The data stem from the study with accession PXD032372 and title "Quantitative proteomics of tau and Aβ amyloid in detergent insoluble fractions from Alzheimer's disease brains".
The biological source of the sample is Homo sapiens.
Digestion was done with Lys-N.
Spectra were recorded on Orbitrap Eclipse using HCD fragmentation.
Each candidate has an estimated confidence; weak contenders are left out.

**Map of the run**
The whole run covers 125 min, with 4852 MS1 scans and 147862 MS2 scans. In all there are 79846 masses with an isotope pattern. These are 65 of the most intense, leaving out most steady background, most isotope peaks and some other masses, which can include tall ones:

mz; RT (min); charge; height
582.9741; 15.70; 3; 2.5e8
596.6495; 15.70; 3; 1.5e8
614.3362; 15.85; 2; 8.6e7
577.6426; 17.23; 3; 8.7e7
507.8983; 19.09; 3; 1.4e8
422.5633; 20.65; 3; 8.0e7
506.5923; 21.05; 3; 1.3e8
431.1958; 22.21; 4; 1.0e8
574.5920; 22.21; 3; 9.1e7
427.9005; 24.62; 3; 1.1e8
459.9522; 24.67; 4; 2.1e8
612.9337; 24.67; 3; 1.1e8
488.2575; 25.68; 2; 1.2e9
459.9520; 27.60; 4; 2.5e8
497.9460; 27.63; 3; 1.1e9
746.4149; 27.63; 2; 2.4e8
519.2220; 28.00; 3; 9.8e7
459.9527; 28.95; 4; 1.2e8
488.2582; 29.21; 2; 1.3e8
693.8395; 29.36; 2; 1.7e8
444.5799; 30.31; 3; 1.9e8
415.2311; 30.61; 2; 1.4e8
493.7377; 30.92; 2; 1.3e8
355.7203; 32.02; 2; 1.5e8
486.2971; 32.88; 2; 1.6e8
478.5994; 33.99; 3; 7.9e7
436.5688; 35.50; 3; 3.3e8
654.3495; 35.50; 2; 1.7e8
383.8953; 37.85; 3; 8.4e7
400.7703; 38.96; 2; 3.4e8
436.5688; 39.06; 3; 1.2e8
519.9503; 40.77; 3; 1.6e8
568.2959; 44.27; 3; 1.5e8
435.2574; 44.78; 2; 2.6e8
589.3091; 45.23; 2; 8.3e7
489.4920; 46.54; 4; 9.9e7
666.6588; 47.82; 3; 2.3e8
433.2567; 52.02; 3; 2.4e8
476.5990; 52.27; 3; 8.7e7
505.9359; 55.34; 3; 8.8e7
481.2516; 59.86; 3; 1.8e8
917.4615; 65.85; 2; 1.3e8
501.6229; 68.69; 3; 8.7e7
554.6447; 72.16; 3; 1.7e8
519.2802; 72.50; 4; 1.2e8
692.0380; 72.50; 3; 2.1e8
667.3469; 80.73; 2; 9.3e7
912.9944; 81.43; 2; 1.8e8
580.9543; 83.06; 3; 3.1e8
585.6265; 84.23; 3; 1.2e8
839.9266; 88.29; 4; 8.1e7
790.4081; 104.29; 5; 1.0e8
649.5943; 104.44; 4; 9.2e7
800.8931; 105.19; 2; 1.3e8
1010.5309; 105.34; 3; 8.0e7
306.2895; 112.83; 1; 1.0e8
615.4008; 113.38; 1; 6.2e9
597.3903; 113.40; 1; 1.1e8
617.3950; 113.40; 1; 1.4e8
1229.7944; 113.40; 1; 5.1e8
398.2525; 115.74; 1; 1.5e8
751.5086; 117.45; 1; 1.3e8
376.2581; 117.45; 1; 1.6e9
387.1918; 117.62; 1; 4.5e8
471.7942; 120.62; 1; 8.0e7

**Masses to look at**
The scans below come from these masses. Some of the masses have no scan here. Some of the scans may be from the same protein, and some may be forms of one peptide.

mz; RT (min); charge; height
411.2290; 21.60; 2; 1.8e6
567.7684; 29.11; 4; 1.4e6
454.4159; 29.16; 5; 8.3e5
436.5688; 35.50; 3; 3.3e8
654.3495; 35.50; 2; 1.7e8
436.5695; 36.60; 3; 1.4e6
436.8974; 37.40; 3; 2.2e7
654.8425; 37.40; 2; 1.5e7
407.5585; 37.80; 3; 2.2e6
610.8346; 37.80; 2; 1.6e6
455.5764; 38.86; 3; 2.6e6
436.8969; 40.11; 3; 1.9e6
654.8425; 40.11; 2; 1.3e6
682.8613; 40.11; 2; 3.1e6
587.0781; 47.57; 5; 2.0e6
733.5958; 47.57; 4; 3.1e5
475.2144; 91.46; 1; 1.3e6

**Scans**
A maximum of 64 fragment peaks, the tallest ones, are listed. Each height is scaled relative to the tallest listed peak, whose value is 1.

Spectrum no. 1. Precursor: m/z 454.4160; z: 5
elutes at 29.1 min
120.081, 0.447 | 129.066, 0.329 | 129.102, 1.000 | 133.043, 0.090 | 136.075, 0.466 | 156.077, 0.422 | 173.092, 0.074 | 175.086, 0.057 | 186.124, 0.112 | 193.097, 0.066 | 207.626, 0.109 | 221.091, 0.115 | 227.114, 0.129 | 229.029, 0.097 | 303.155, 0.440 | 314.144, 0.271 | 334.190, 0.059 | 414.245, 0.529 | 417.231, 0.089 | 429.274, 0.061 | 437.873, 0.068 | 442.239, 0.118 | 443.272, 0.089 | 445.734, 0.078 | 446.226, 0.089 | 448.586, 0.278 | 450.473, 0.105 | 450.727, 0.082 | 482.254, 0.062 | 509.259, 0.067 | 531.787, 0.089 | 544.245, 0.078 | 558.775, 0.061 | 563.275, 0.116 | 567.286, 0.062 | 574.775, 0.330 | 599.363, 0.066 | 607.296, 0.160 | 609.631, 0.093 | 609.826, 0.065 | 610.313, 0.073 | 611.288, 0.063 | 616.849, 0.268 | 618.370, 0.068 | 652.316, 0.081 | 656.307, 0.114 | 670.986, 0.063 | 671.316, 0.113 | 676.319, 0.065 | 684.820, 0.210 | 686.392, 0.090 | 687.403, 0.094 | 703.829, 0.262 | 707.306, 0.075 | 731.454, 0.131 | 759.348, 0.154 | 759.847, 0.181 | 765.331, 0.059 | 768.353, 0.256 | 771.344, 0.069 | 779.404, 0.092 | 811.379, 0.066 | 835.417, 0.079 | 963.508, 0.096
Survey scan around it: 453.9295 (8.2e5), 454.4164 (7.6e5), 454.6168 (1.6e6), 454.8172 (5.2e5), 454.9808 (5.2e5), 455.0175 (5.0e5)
Peaks accounted for:
imm(F): 120.081
b2: 129.066
imm(Y): 136.075
y1: 156.077
y2: 227.114
y5^2+: 303.155
y3: 314.144
y12^3+: 437.873
y4: 442.239
y11^2+: 574.775
b19^3+: 652.316
y12^2+: 656.307
y19^3+: 670.986
y19^3+ M+1: 671.316
y13^2+: 684.820
Top candidate: GAEGQRPGFGYGGRASDYKSAH
Est. probability: 0.90

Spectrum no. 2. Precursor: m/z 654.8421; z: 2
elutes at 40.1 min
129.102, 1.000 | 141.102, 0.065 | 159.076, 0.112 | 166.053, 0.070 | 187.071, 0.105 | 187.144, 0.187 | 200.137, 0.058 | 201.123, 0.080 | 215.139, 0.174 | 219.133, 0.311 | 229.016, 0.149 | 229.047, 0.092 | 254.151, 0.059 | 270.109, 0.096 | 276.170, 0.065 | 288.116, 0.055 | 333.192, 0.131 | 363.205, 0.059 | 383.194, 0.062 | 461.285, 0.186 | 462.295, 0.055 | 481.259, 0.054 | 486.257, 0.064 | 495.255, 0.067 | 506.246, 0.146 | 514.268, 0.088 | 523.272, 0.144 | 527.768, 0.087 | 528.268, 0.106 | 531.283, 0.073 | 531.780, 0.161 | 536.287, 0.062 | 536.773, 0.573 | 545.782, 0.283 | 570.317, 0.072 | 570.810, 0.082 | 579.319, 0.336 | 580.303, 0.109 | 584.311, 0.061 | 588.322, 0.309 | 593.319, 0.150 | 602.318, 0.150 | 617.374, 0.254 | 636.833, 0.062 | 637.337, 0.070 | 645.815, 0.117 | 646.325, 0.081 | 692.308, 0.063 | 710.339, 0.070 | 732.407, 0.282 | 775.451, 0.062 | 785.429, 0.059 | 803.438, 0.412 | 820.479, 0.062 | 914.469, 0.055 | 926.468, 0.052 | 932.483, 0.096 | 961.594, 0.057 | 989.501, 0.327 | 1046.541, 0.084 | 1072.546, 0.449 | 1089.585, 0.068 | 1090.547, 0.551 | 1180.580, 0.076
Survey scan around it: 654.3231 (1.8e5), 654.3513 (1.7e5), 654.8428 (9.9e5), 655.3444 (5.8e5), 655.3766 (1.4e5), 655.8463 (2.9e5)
Peaks accounted for:
internal GT: 159.076
internal DA: 187.071
internal TL-CO: 187.144
y2-H2O: 201.123
internal TL: 215.139
y2: 219.133
internal Q[+0.9840]GT-H2O: 270.109
internal FK: 276.170
internal Q[+0.9840]GT: 288.116
b3: 333.192
b4: 461.285
b10^2+: 495.255
y5: 506.246
b11-H2O^2+: 536.773
b11^2+: 545.782
b12-H2O^2+: 593.319
b12^2+: 602.318
b6: 617.374
precursor-NH3^2+: 646.325
y7: 692.308
b7: 732.407
b8-H2O: 785.429
b8: 803.438
b9-H2O: 914.469
b9: 932.483
b10: 989.501
b11-H2O: 1072.546
b11: 1090.547
y12: 1180.580
Top candidate: KGFKGVDAQ[+0.9840]GTLS
Est. probability: 0.99

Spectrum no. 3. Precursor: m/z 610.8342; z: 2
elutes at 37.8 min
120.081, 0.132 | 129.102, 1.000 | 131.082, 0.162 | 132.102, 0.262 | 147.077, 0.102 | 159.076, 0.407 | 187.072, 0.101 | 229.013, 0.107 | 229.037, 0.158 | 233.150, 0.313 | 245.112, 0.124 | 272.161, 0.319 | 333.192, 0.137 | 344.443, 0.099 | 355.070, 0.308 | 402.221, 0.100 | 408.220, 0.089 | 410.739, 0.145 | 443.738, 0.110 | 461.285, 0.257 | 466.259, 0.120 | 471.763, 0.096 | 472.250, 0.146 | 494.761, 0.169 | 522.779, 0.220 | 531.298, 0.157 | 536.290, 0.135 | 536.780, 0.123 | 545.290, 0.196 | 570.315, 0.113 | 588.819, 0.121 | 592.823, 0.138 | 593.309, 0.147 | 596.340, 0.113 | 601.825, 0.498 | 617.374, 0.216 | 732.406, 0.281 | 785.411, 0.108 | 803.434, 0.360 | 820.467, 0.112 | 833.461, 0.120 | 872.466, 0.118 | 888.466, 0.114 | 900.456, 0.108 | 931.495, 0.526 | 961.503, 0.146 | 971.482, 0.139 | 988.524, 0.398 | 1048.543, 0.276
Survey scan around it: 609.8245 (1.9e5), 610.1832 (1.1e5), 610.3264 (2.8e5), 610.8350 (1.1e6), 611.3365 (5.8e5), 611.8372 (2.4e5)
Against scan 2, the neutral mass is about 88.02 Da lighter. The peaks in common include that scan's b3, b4, b6, b7 and b8.
Peaks accounted for:
imm(F): 120.081
internal GT-CO: 131.082
y1: 132.102
internal GT: 159.076
internal DA: 187.072
y2: 233.150
y3-H2O: 272.161
b3: 333.192
b8^2+: 402.221
b4: 461.285
b9^2+: 466.259
b10^2+: 494.761
b11-H2O^2+: 536.290
b11-NH3^2+: 536.780
b11^2+: 545.290
precursor-H2O^2+: 601.825
b6: 617.374
b7: 732.406
b8: 803.434
y9: 888.466
b9: 931.495
b10-NH3: 971.482
b10: 988.524
Top candidate: KGFKGVDAQGTL
Est. probability: 0.99

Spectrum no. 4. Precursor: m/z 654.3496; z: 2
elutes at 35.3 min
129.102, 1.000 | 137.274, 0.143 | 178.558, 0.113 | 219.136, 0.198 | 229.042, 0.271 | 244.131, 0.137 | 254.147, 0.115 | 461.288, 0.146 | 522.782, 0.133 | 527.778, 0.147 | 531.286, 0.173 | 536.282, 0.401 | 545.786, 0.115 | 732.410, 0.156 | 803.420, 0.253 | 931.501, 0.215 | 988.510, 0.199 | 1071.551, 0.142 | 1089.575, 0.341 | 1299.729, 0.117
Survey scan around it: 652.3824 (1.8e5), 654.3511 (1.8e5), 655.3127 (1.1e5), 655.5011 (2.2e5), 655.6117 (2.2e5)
Against scan 2, the neutral mass is about 0.98 Da lighter. Shared peaks include that scan's b4, b7 and y2. Shifted by that mass: scan 2's b9 to 931.501, b10 to 988.510, b11 to 1089.575.
Peaks accounted for:
y2: 219.136
b4: 461.288
b11-H2O^2+: 536.282
b7: 732.410
b9: 931.501
b10: 988.510
b11-H2O: 1071.551
b11: 1089.575
Top candidate: KGFKGVDAQGTLS
Est. probability: 0.90

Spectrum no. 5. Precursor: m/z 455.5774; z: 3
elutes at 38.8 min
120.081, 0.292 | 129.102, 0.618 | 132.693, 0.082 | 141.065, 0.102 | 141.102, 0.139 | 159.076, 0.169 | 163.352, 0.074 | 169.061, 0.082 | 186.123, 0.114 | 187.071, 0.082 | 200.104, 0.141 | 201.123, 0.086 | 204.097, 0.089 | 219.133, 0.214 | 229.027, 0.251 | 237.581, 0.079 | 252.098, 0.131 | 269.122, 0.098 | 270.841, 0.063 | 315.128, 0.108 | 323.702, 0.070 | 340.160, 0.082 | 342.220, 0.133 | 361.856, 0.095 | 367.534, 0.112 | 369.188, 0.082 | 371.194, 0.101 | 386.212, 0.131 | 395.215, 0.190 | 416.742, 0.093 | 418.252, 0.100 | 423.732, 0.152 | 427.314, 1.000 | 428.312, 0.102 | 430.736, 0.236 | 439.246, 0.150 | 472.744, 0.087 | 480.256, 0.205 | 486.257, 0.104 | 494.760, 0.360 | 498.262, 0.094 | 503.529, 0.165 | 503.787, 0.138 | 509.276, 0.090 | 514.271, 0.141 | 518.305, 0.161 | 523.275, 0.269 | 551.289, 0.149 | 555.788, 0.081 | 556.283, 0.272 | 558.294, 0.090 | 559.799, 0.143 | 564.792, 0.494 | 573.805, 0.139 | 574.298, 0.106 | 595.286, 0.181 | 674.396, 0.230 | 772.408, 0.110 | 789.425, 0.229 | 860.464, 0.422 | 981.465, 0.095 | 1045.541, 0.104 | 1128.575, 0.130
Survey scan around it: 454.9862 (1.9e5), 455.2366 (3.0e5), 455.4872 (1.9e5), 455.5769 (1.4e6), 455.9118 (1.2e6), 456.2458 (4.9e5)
Compared with scan 4, the neutral mass is about 57.03 Da heavier. Recurring here: scan 4's y2. Moved by the same mass: scan 4's b4 to 518.305, b7 to 789.425, b10 to 1045.541.
Peaks accounted for:
imm(F): 120.081
b2: 186.123
y2-H2O: 201.123
y2: 219.133
internal DAQ: 315.128
b7-H2O^2+: 386.212
b7^2+: 395.215
b8^2+: 430.736
b9-NH3^2+: 486.257
b9^2+: 494.760
b10-H2O^2+: 514.271
b4: 518.305
b10^2+: 523.275
b11-H2O^2+: 564.792
b11^2+: 573.805
b6: 674.396
b7-NH3: 772.408
b7: 789.425
b8: 860.464
b10: 1045.541
b11-H2O: 1128.575
Top candidate: KGFK[+57.0215]GVDAQGTLS
Est. probability: 0.60
Next best: [+57.0215]-KGFKGVDAQGTLS (0.05)

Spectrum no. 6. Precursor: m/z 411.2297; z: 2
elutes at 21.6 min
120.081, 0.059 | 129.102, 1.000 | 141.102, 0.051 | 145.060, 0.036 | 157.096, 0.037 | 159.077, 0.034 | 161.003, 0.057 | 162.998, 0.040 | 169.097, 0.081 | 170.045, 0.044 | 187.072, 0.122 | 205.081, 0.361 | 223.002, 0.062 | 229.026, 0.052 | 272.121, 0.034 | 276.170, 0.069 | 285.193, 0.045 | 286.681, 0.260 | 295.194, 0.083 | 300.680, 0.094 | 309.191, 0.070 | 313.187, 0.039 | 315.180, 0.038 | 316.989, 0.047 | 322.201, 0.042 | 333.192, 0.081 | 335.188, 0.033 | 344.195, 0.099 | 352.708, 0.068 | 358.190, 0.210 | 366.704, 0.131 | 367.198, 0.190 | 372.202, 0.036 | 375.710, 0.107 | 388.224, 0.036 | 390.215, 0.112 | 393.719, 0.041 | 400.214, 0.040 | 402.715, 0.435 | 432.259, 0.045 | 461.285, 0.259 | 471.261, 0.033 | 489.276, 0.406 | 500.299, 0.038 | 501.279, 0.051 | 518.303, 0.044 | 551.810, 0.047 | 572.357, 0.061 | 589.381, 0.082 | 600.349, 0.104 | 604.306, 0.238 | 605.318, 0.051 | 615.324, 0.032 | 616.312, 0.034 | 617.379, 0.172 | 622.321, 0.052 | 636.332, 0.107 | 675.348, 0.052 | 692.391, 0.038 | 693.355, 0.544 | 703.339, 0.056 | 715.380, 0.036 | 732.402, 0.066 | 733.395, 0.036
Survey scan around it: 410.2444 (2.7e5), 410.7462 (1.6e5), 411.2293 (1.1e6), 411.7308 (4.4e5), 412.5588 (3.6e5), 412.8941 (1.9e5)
Compared with scan 3, the neutral mass is about 399.21 Da lighter. The peaks in common include that scan's b3, b4, b6 and b7.
Peaks accounted for:
imm(F): 120.081
internal GV-CO: 129.102
internal GV: 157.096
b2-NH3: 169.097
y2-H2O: 187.072
y2: 205.081
internal GVD: 272.121
internal FK: 276.170
internal KGV: 285.193
b6-NH3^2+: 300.680
b6^2+: 309.191
b3-H2O: 315.180
b3: 333.192
b7-NH3^2+: 358.190
b7^2+: 366.704
internal GFKG: 390.215
precursor-NH3^2+: 402.715
internal FKGV: 432.259
b4: 461.285
b5-H2O: 500.299
b5-NH3: 501.279
b5: 518.303
a6: 589.381
b6-NH3: 600.349
b6: 617.379
y6: 636.332
y7-H2O: 675.348
y7: 693.355
b7-NH3: 715.380
b7: 732.402
Top candidate: KGFKGVDA
Est. probability: 0.99

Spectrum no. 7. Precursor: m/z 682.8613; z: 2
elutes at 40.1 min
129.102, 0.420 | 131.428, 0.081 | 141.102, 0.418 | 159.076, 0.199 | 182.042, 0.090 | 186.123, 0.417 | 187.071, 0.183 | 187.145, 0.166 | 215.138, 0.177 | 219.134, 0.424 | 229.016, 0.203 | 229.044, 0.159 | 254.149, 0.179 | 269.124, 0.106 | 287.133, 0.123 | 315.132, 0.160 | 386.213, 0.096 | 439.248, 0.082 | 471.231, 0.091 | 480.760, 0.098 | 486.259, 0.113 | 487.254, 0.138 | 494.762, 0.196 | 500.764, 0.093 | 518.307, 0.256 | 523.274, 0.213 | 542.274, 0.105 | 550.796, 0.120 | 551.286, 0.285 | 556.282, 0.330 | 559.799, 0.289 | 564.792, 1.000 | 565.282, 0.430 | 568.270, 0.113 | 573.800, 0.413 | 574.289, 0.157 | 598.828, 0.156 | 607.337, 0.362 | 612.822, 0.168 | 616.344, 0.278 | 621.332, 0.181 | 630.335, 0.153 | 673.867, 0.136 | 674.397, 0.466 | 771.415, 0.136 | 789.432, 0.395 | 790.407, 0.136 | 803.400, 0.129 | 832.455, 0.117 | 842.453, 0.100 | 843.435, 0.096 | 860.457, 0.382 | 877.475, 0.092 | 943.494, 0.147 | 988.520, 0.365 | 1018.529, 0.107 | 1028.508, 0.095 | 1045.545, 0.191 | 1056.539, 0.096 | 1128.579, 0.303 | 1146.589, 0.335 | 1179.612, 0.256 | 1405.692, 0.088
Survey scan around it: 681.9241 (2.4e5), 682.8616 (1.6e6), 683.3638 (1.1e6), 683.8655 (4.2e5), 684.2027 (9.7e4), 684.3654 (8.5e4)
Against scan 4, this peptide measures about 57.02 Da heavier. The peaks in common include scan 4's y2. Moved by the same mass: scan 4's b4 to 518.307, b7 to 789.432, b9 to 988.520, b10 to 1045.545, b11 to 1146.589.
Peaks accounted for:
internal GT: 159.076
b1: 186.123
internal DA: 187.071
internal TL-CO: 187.145
internal TL: 215.138
y2: 219.134
internal QGT-H2O: 269.124
internal QGT: 287.133
internal DAQ: 315.132
b7-H2O^2+: 386.213
b9-NH3^2+: 486.259
y5-H2O: 487.254
b9^2+: 494.762
b4: 518.307
b10^2+: 523.274
b11-H2O^2+: 564.792
b11-NH3^2+: 565.282
b11^2+: 573.800
b12-H2O^2+: 621.332
b12^2+: 630.335
precursor-H2O^2+: 673.867
b6: 674.397
b7-H2O: 771.415
b7: 789.432
y8: 790.407
b8-H2O: 842.453
b8-NH3: 843.435
b8: 860.457
b9: 988.520
b10-NH3: 1028.508
b10: 1045.545
b11-H2O: 1128.579
b11: 1146.589
y12: 1179.612
Top candidate: [+57.0215]-KGFKGVDAQGTLS
Est. probability: 0.50
Next best: K[+57.0215]GFKGVDAQGTLS (0.10); KGFK[+57.0215]GVDAQGTLS (0.10)

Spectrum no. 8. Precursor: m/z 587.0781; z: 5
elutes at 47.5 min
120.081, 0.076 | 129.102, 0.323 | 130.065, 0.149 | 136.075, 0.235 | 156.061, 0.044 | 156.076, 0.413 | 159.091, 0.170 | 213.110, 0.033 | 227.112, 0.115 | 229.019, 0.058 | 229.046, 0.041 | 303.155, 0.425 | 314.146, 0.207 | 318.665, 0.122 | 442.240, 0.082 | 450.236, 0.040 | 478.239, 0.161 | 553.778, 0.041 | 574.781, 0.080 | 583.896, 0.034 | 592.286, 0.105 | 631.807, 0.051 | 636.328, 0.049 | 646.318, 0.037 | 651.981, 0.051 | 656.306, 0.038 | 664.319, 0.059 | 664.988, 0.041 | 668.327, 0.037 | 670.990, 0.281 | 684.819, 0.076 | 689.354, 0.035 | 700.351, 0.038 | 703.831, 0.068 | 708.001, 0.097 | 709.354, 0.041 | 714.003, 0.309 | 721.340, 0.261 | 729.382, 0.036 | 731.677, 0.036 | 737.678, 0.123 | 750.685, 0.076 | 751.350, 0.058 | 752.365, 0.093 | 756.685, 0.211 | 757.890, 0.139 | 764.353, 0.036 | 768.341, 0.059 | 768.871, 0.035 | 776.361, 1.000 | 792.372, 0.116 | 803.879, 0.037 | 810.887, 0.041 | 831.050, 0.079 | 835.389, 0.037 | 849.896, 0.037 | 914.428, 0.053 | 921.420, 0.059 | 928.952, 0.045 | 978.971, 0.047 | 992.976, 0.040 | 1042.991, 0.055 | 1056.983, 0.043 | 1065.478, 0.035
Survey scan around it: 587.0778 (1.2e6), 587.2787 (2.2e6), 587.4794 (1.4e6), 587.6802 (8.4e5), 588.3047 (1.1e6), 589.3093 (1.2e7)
Against scan 1, the neutral mass is about 663.31 Da heavier. Recurring here: scan 1's y2, y3, y4, y5^2+, y11^2+, y12^2+, y13^2+ and y19^3+. Shifted by that mass: scan 1's b2 to 792.372 (b7 here).
Peaks accounted for:
imm(F): 120.081
imm(Y): 136.075
y1: 156.076
imm(W): 159.091
y4-NH3^2+: 213.110
y2: 227.112
y5^2+: 303.155
y3: 314.146
y4: 442.240
internal YKSA: 450.236
b4: 478.239
y11^2+: 574.781
b11^2+: 631.807
a5: 636.328
y18^3+: 651.981
y12^2+: 656.306
b5: 664.319
y19^3+: 670.990
y13^2+: 684.819
y20^3+: 714.003
b6: 721.340
y21^3+: 737.678
y22^3+: 756.685
b22^3+: 776.361
b7: 792.372
b15^2+: 810.887
y16^2+: 835.389
b8: 921.420
Top candidate: SRFSWGAEGQRPGFGYGGRASDYKSAH
Est. probability: 0.99

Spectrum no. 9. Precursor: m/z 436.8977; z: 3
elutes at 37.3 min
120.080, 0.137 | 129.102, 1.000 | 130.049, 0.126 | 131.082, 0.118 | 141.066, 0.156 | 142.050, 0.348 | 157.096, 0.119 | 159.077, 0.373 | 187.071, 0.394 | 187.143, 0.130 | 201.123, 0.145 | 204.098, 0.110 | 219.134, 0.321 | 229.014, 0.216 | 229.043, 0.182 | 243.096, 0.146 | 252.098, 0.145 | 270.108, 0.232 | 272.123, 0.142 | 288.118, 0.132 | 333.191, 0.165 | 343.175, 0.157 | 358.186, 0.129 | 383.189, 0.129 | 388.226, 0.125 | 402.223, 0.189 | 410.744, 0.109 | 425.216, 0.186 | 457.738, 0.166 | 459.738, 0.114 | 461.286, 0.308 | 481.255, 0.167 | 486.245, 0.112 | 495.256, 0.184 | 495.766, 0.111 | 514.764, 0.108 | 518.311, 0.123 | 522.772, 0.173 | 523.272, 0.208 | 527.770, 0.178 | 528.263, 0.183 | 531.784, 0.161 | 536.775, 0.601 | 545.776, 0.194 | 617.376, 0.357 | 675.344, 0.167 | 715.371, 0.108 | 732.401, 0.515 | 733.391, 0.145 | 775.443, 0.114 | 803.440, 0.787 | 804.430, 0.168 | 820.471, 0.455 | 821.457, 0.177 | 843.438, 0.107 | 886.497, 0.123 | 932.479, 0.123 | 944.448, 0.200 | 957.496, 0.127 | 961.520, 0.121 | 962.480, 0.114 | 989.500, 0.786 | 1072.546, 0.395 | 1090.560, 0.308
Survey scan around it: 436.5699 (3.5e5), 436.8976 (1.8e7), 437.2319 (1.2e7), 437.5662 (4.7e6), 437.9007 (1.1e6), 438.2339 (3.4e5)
The same neutral mass as scan 2, in a different charge state, but 3 min earlier. Shared peaks include scan 2's b7, b8, b9, b10, b10^2+, b11, b11^2+ and y2.
Peaks accounted for:
imm(F): 120.080
internal GV-CO: 129.102
internal GT-CO: 131.082
internal GT-H2O: 141.066
internal GV: 157.096
internal GT: 159.077
internal DA: 187.071
y2-H2O: 201.123
y2: 219.134
internal Q[+0.9840]GT-H2O: 270.108
internal GVD: 272.123
internal Q[+0.9840]GT: 288.118
b3: 333.191
b8^2+: 402.223
b9-H2O^2+: 457.738
b4: 461.286
b10-H2O^2+: 486.245
b10^2+: 495.256
b5: 518.311
b11-H2O^2+: 536.775
b11^2+: 545.776
b6: 617.376
b7-NH3: 715.371
b7: 732.401
a8: 775.443
b8: 803.440
b9: 932.479
b10: 989.500
b11-H2O: 1072.546
b11: 1090.560
Top candidate: KGFKGVDAQ[+0.9840]GTLS
Est. probability: 0.99

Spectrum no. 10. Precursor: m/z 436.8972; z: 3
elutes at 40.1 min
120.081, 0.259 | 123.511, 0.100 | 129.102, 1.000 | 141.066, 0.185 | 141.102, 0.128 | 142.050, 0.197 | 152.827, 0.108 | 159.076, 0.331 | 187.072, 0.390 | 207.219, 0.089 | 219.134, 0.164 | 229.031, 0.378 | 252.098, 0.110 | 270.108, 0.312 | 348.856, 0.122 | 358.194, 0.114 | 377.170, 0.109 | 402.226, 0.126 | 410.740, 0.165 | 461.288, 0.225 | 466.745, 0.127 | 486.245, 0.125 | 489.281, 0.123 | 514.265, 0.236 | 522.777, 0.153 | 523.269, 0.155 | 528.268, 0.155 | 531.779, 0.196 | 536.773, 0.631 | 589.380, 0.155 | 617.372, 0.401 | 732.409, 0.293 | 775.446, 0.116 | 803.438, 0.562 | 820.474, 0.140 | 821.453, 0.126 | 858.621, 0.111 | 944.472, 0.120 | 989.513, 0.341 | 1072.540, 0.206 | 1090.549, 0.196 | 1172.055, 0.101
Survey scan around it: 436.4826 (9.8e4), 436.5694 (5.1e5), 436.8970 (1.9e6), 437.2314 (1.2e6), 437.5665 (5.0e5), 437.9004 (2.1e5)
Same neutral mass as scan 2, at another charge and at about the same time. Recurring here: scan 2's b4, b6, b7, b8, b10, b11 and y2.
Peaks accounted for:
imm(F): 120.081
internal GT-H2O: 141.066
internal GT: 159.076
internal DA: 187.072
y2: 219.134
b7-NH3^2+: 358.194
b8^2+: 402.226
b4: 461.288
b9^2+: 466.745
b10-H2O^2+: 486.245
b11-H2O^2+: 536.773
a6: 589.380
b6: 617.372
b7: 732.409
a8: 775.446
b8: 803.438
b10: 989.513
b11-H2O: 1072.540
b11: 1090.549
Top candidate: KGFKGVDAQ[+0.9840]GTLS
Est. probability: 0.99

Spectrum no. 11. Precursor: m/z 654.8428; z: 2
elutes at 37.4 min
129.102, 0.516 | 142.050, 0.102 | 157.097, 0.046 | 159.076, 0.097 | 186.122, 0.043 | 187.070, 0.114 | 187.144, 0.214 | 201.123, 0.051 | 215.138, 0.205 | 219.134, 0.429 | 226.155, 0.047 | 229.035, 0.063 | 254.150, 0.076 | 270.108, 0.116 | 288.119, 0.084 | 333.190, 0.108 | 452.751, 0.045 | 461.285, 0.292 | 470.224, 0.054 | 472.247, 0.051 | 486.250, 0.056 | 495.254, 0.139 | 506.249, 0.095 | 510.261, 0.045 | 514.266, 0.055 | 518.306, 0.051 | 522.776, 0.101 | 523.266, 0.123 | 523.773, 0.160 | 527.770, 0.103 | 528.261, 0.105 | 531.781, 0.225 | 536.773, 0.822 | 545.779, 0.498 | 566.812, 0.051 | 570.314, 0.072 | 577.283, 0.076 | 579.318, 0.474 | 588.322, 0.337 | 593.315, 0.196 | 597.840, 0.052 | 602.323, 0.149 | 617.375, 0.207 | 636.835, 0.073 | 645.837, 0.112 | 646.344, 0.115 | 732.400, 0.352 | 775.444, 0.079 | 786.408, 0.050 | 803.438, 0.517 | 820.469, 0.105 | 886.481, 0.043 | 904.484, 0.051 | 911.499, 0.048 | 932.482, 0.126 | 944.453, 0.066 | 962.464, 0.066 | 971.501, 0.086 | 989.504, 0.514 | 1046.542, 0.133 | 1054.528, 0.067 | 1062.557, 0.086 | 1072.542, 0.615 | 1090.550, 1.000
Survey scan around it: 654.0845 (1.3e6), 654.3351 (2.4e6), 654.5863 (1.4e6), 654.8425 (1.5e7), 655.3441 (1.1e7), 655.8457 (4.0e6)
Same neutral mass as scan 9, in a different charge state and at about the same time. The peaks in common include that scan's b7, b8, b9, b10, b10^2+, b11, b11^2+ and y2.
Peaks accounted for:
internal GV-CO: 129.102
internal GV: 157.097
internal GT: 159.076
b2: 186.122
internal DA: 187.070
internal TL-CO: 187.144
y2-H2O: 201.123
internal TL: 215.138
y2: 219.134
internal Q[+0.9840]GT-H2O: 270.108
internal Q[+0.9840]GT: 288.119
b3: 333.190
b4: 461.285
b10-H2O^2+: 486.250
b10^2+: 495.254
y5: 506.249
b5: 518.306
b11-H2O^2+: 536.773
b11^2+: 545.779
y6: 577.283
b12-H2O^2+: 593.315
b12^2+: 602.323
b6: 617.375
precursor-H2O^2+: 645.837
precursor-H2O^2+ M+1: 646.344
b7: 732.400
a8: 775.444
b8-NH3: 786.408
b8: 803.438
a9: 904.484
b9: 932.482
b10-H2O: 971.501
b10: 989.504
a11: 1062.557
b11-H2O: 1072.542
b11: 1090.550
Top candidate: KGFKGVDAQ[+0.9840]GTLS
Est. probability: 0.99

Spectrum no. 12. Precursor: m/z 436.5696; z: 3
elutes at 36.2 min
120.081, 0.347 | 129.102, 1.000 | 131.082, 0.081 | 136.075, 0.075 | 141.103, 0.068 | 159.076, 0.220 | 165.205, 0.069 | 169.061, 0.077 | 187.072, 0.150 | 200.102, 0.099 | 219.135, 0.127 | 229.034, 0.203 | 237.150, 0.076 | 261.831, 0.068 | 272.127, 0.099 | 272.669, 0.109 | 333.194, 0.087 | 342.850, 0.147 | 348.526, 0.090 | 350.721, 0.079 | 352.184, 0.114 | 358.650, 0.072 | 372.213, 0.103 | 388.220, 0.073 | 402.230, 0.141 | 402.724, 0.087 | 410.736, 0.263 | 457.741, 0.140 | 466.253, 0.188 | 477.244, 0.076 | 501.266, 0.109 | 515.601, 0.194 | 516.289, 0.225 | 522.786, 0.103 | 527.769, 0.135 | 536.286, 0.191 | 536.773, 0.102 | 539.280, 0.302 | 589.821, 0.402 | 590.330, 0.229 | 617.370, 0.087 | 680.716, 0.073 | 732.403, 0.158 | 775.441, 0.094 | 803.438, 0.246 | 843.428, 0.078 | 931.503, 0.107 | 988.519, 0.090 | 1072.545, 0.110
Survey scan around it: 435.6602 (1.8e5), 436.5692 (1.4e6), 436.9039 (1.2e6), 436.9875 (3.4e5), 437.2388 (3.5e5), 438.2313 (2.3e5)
Same neutral mass as scan 4, in a different charge state. Shared peaks include scan 4's b7, b9, b10 and y2.
Peaks accounted for:
imm(F): 120.081
y2: 219.135
b3: 333.194
b8^2+: 402.230
b9-NH3^2+: 457.741
b9^2+: 466.253
b11-H2O^2+: 536.286
b11-NH3^2+: 536.773
b6: 617.370
b7: 732.403
a8: 775.441
b8: 803.438
b9: 931.503
b10: 988.519
b11-NH3: 1072.545
Top candidate: KGFKGVDAQGTLS
Est. probability: 0.99

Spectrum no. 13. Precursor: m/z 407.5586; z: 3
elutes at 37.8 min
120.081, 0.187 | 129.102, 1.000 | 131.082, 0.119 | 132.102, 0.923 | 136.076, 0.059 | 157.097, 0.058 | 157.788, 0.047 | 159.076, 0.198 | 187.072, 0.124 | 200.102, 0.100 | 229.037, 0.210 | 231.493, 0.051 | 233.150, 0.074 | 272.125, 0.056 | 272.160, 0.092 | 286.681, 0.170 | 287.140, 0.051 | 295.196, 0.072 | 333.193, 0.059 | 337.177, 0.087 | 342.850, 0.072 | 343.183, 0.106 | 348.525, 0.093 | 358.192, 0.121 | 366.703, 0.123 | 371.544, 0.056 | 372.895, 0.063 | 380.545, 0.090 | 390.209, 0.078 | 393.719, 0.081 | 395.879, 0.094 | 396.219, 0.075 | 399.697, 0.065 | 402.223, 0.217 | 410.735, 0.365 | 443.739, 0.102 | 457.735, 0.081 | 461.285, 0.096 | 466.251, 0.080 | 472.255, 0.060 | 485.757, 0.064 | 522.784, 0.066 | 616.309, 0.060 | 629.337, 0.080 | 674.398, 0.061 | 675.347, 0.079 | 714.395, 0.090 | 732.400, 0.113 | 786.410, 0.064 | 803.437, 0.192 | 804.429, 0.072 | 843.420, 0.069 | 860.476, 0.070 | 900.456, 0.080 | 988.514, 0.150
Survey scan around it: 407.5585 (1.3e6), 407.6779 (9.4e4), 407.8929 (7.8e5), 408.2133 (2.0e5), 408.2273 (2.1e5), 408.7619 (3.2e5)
The same neutral mass as scan 3, at another charge and at about the same time. Shared peaks include scan 3's b4, b7, b8, b8^2+, b9^2+, b10, y1 and y2.
Peaks accounted for:
imm(F): 120.081
y1: 132.102
y2: 233.150
internal GVD: 272.125
y3-H2O: 272.160
b3: 333.193
b7-NH3^2+: 358.192
b7^2+: 366.703
internal GFKG: 390.209
b8^2+: 402.223
b9-NH3^2+: 457.735
b4: 461.285
b9^2+: 466.251
b10-H2O^2+: 485.757
b7-H2O: 714.395
b7: 732.400
b8-NH3: 786.410
b8: 803.437
b10: 988.514
Top candidate: KGFKGVDAQGTL
Est. probability: 0.99

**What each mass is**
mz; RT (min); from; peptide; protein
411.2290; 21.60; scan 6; KGFKGVDA; MBP
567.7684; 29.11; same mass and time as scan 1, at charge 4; GAEGQRPGFGYGGRASDYKSAH; MBP
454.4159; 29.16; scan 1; GAEGQRPGFGYGGRASDYKSAH; MBP
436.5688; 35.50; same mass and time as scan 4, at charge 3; KGFKGVDAQGTLS; MBP
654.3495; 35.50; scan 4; KGFKGVDAQGTLS; MBP
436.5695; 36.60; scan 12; KGFKGVDAQGTLS; MBP
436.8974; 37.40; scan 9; KGFKGVDAQ[+0.9840]GTLS; MBP
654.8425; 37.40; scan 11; KGFKGVDAQ[+0.9840]GTLS; MBP
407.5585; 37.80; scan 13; KGFKGVDAQGTL; MBP
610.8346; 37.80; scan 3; KGFKGVDAQGTL; MBP
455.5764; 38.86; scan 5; KGFK[+57.0215]GVDAQGTLS (uncertain); MBP, if the peptide is right
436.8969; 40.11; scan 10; KGFKGVDAQ[+0.9840]GTLS; MBP
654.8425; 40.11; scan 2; KGFKGVDAQ[+0.9840]GTLS; MBP
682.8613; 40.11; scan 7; [+57.0215]-KGFKGVDAQGTLS (uncertain); MBP, if the peptide is right
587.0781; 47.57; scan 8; SRFSWGAEGQRPGFGYGGRASDYKSAH; MBP
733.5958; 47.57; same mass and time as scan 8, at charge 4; SRFSWGAEGQRPGFGYGGRASDYKSAH; MBP
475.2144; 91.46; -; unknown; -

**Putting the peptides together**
- Scans 1, 2, 3, 4, 6, 8, 9, 10, 11, 12 and 13: 5 peptides of Myelin basic protein (MBP, P02686). These scans cover residues 246-285 of its 304 residues. Scans 5 and 7 may belong here too.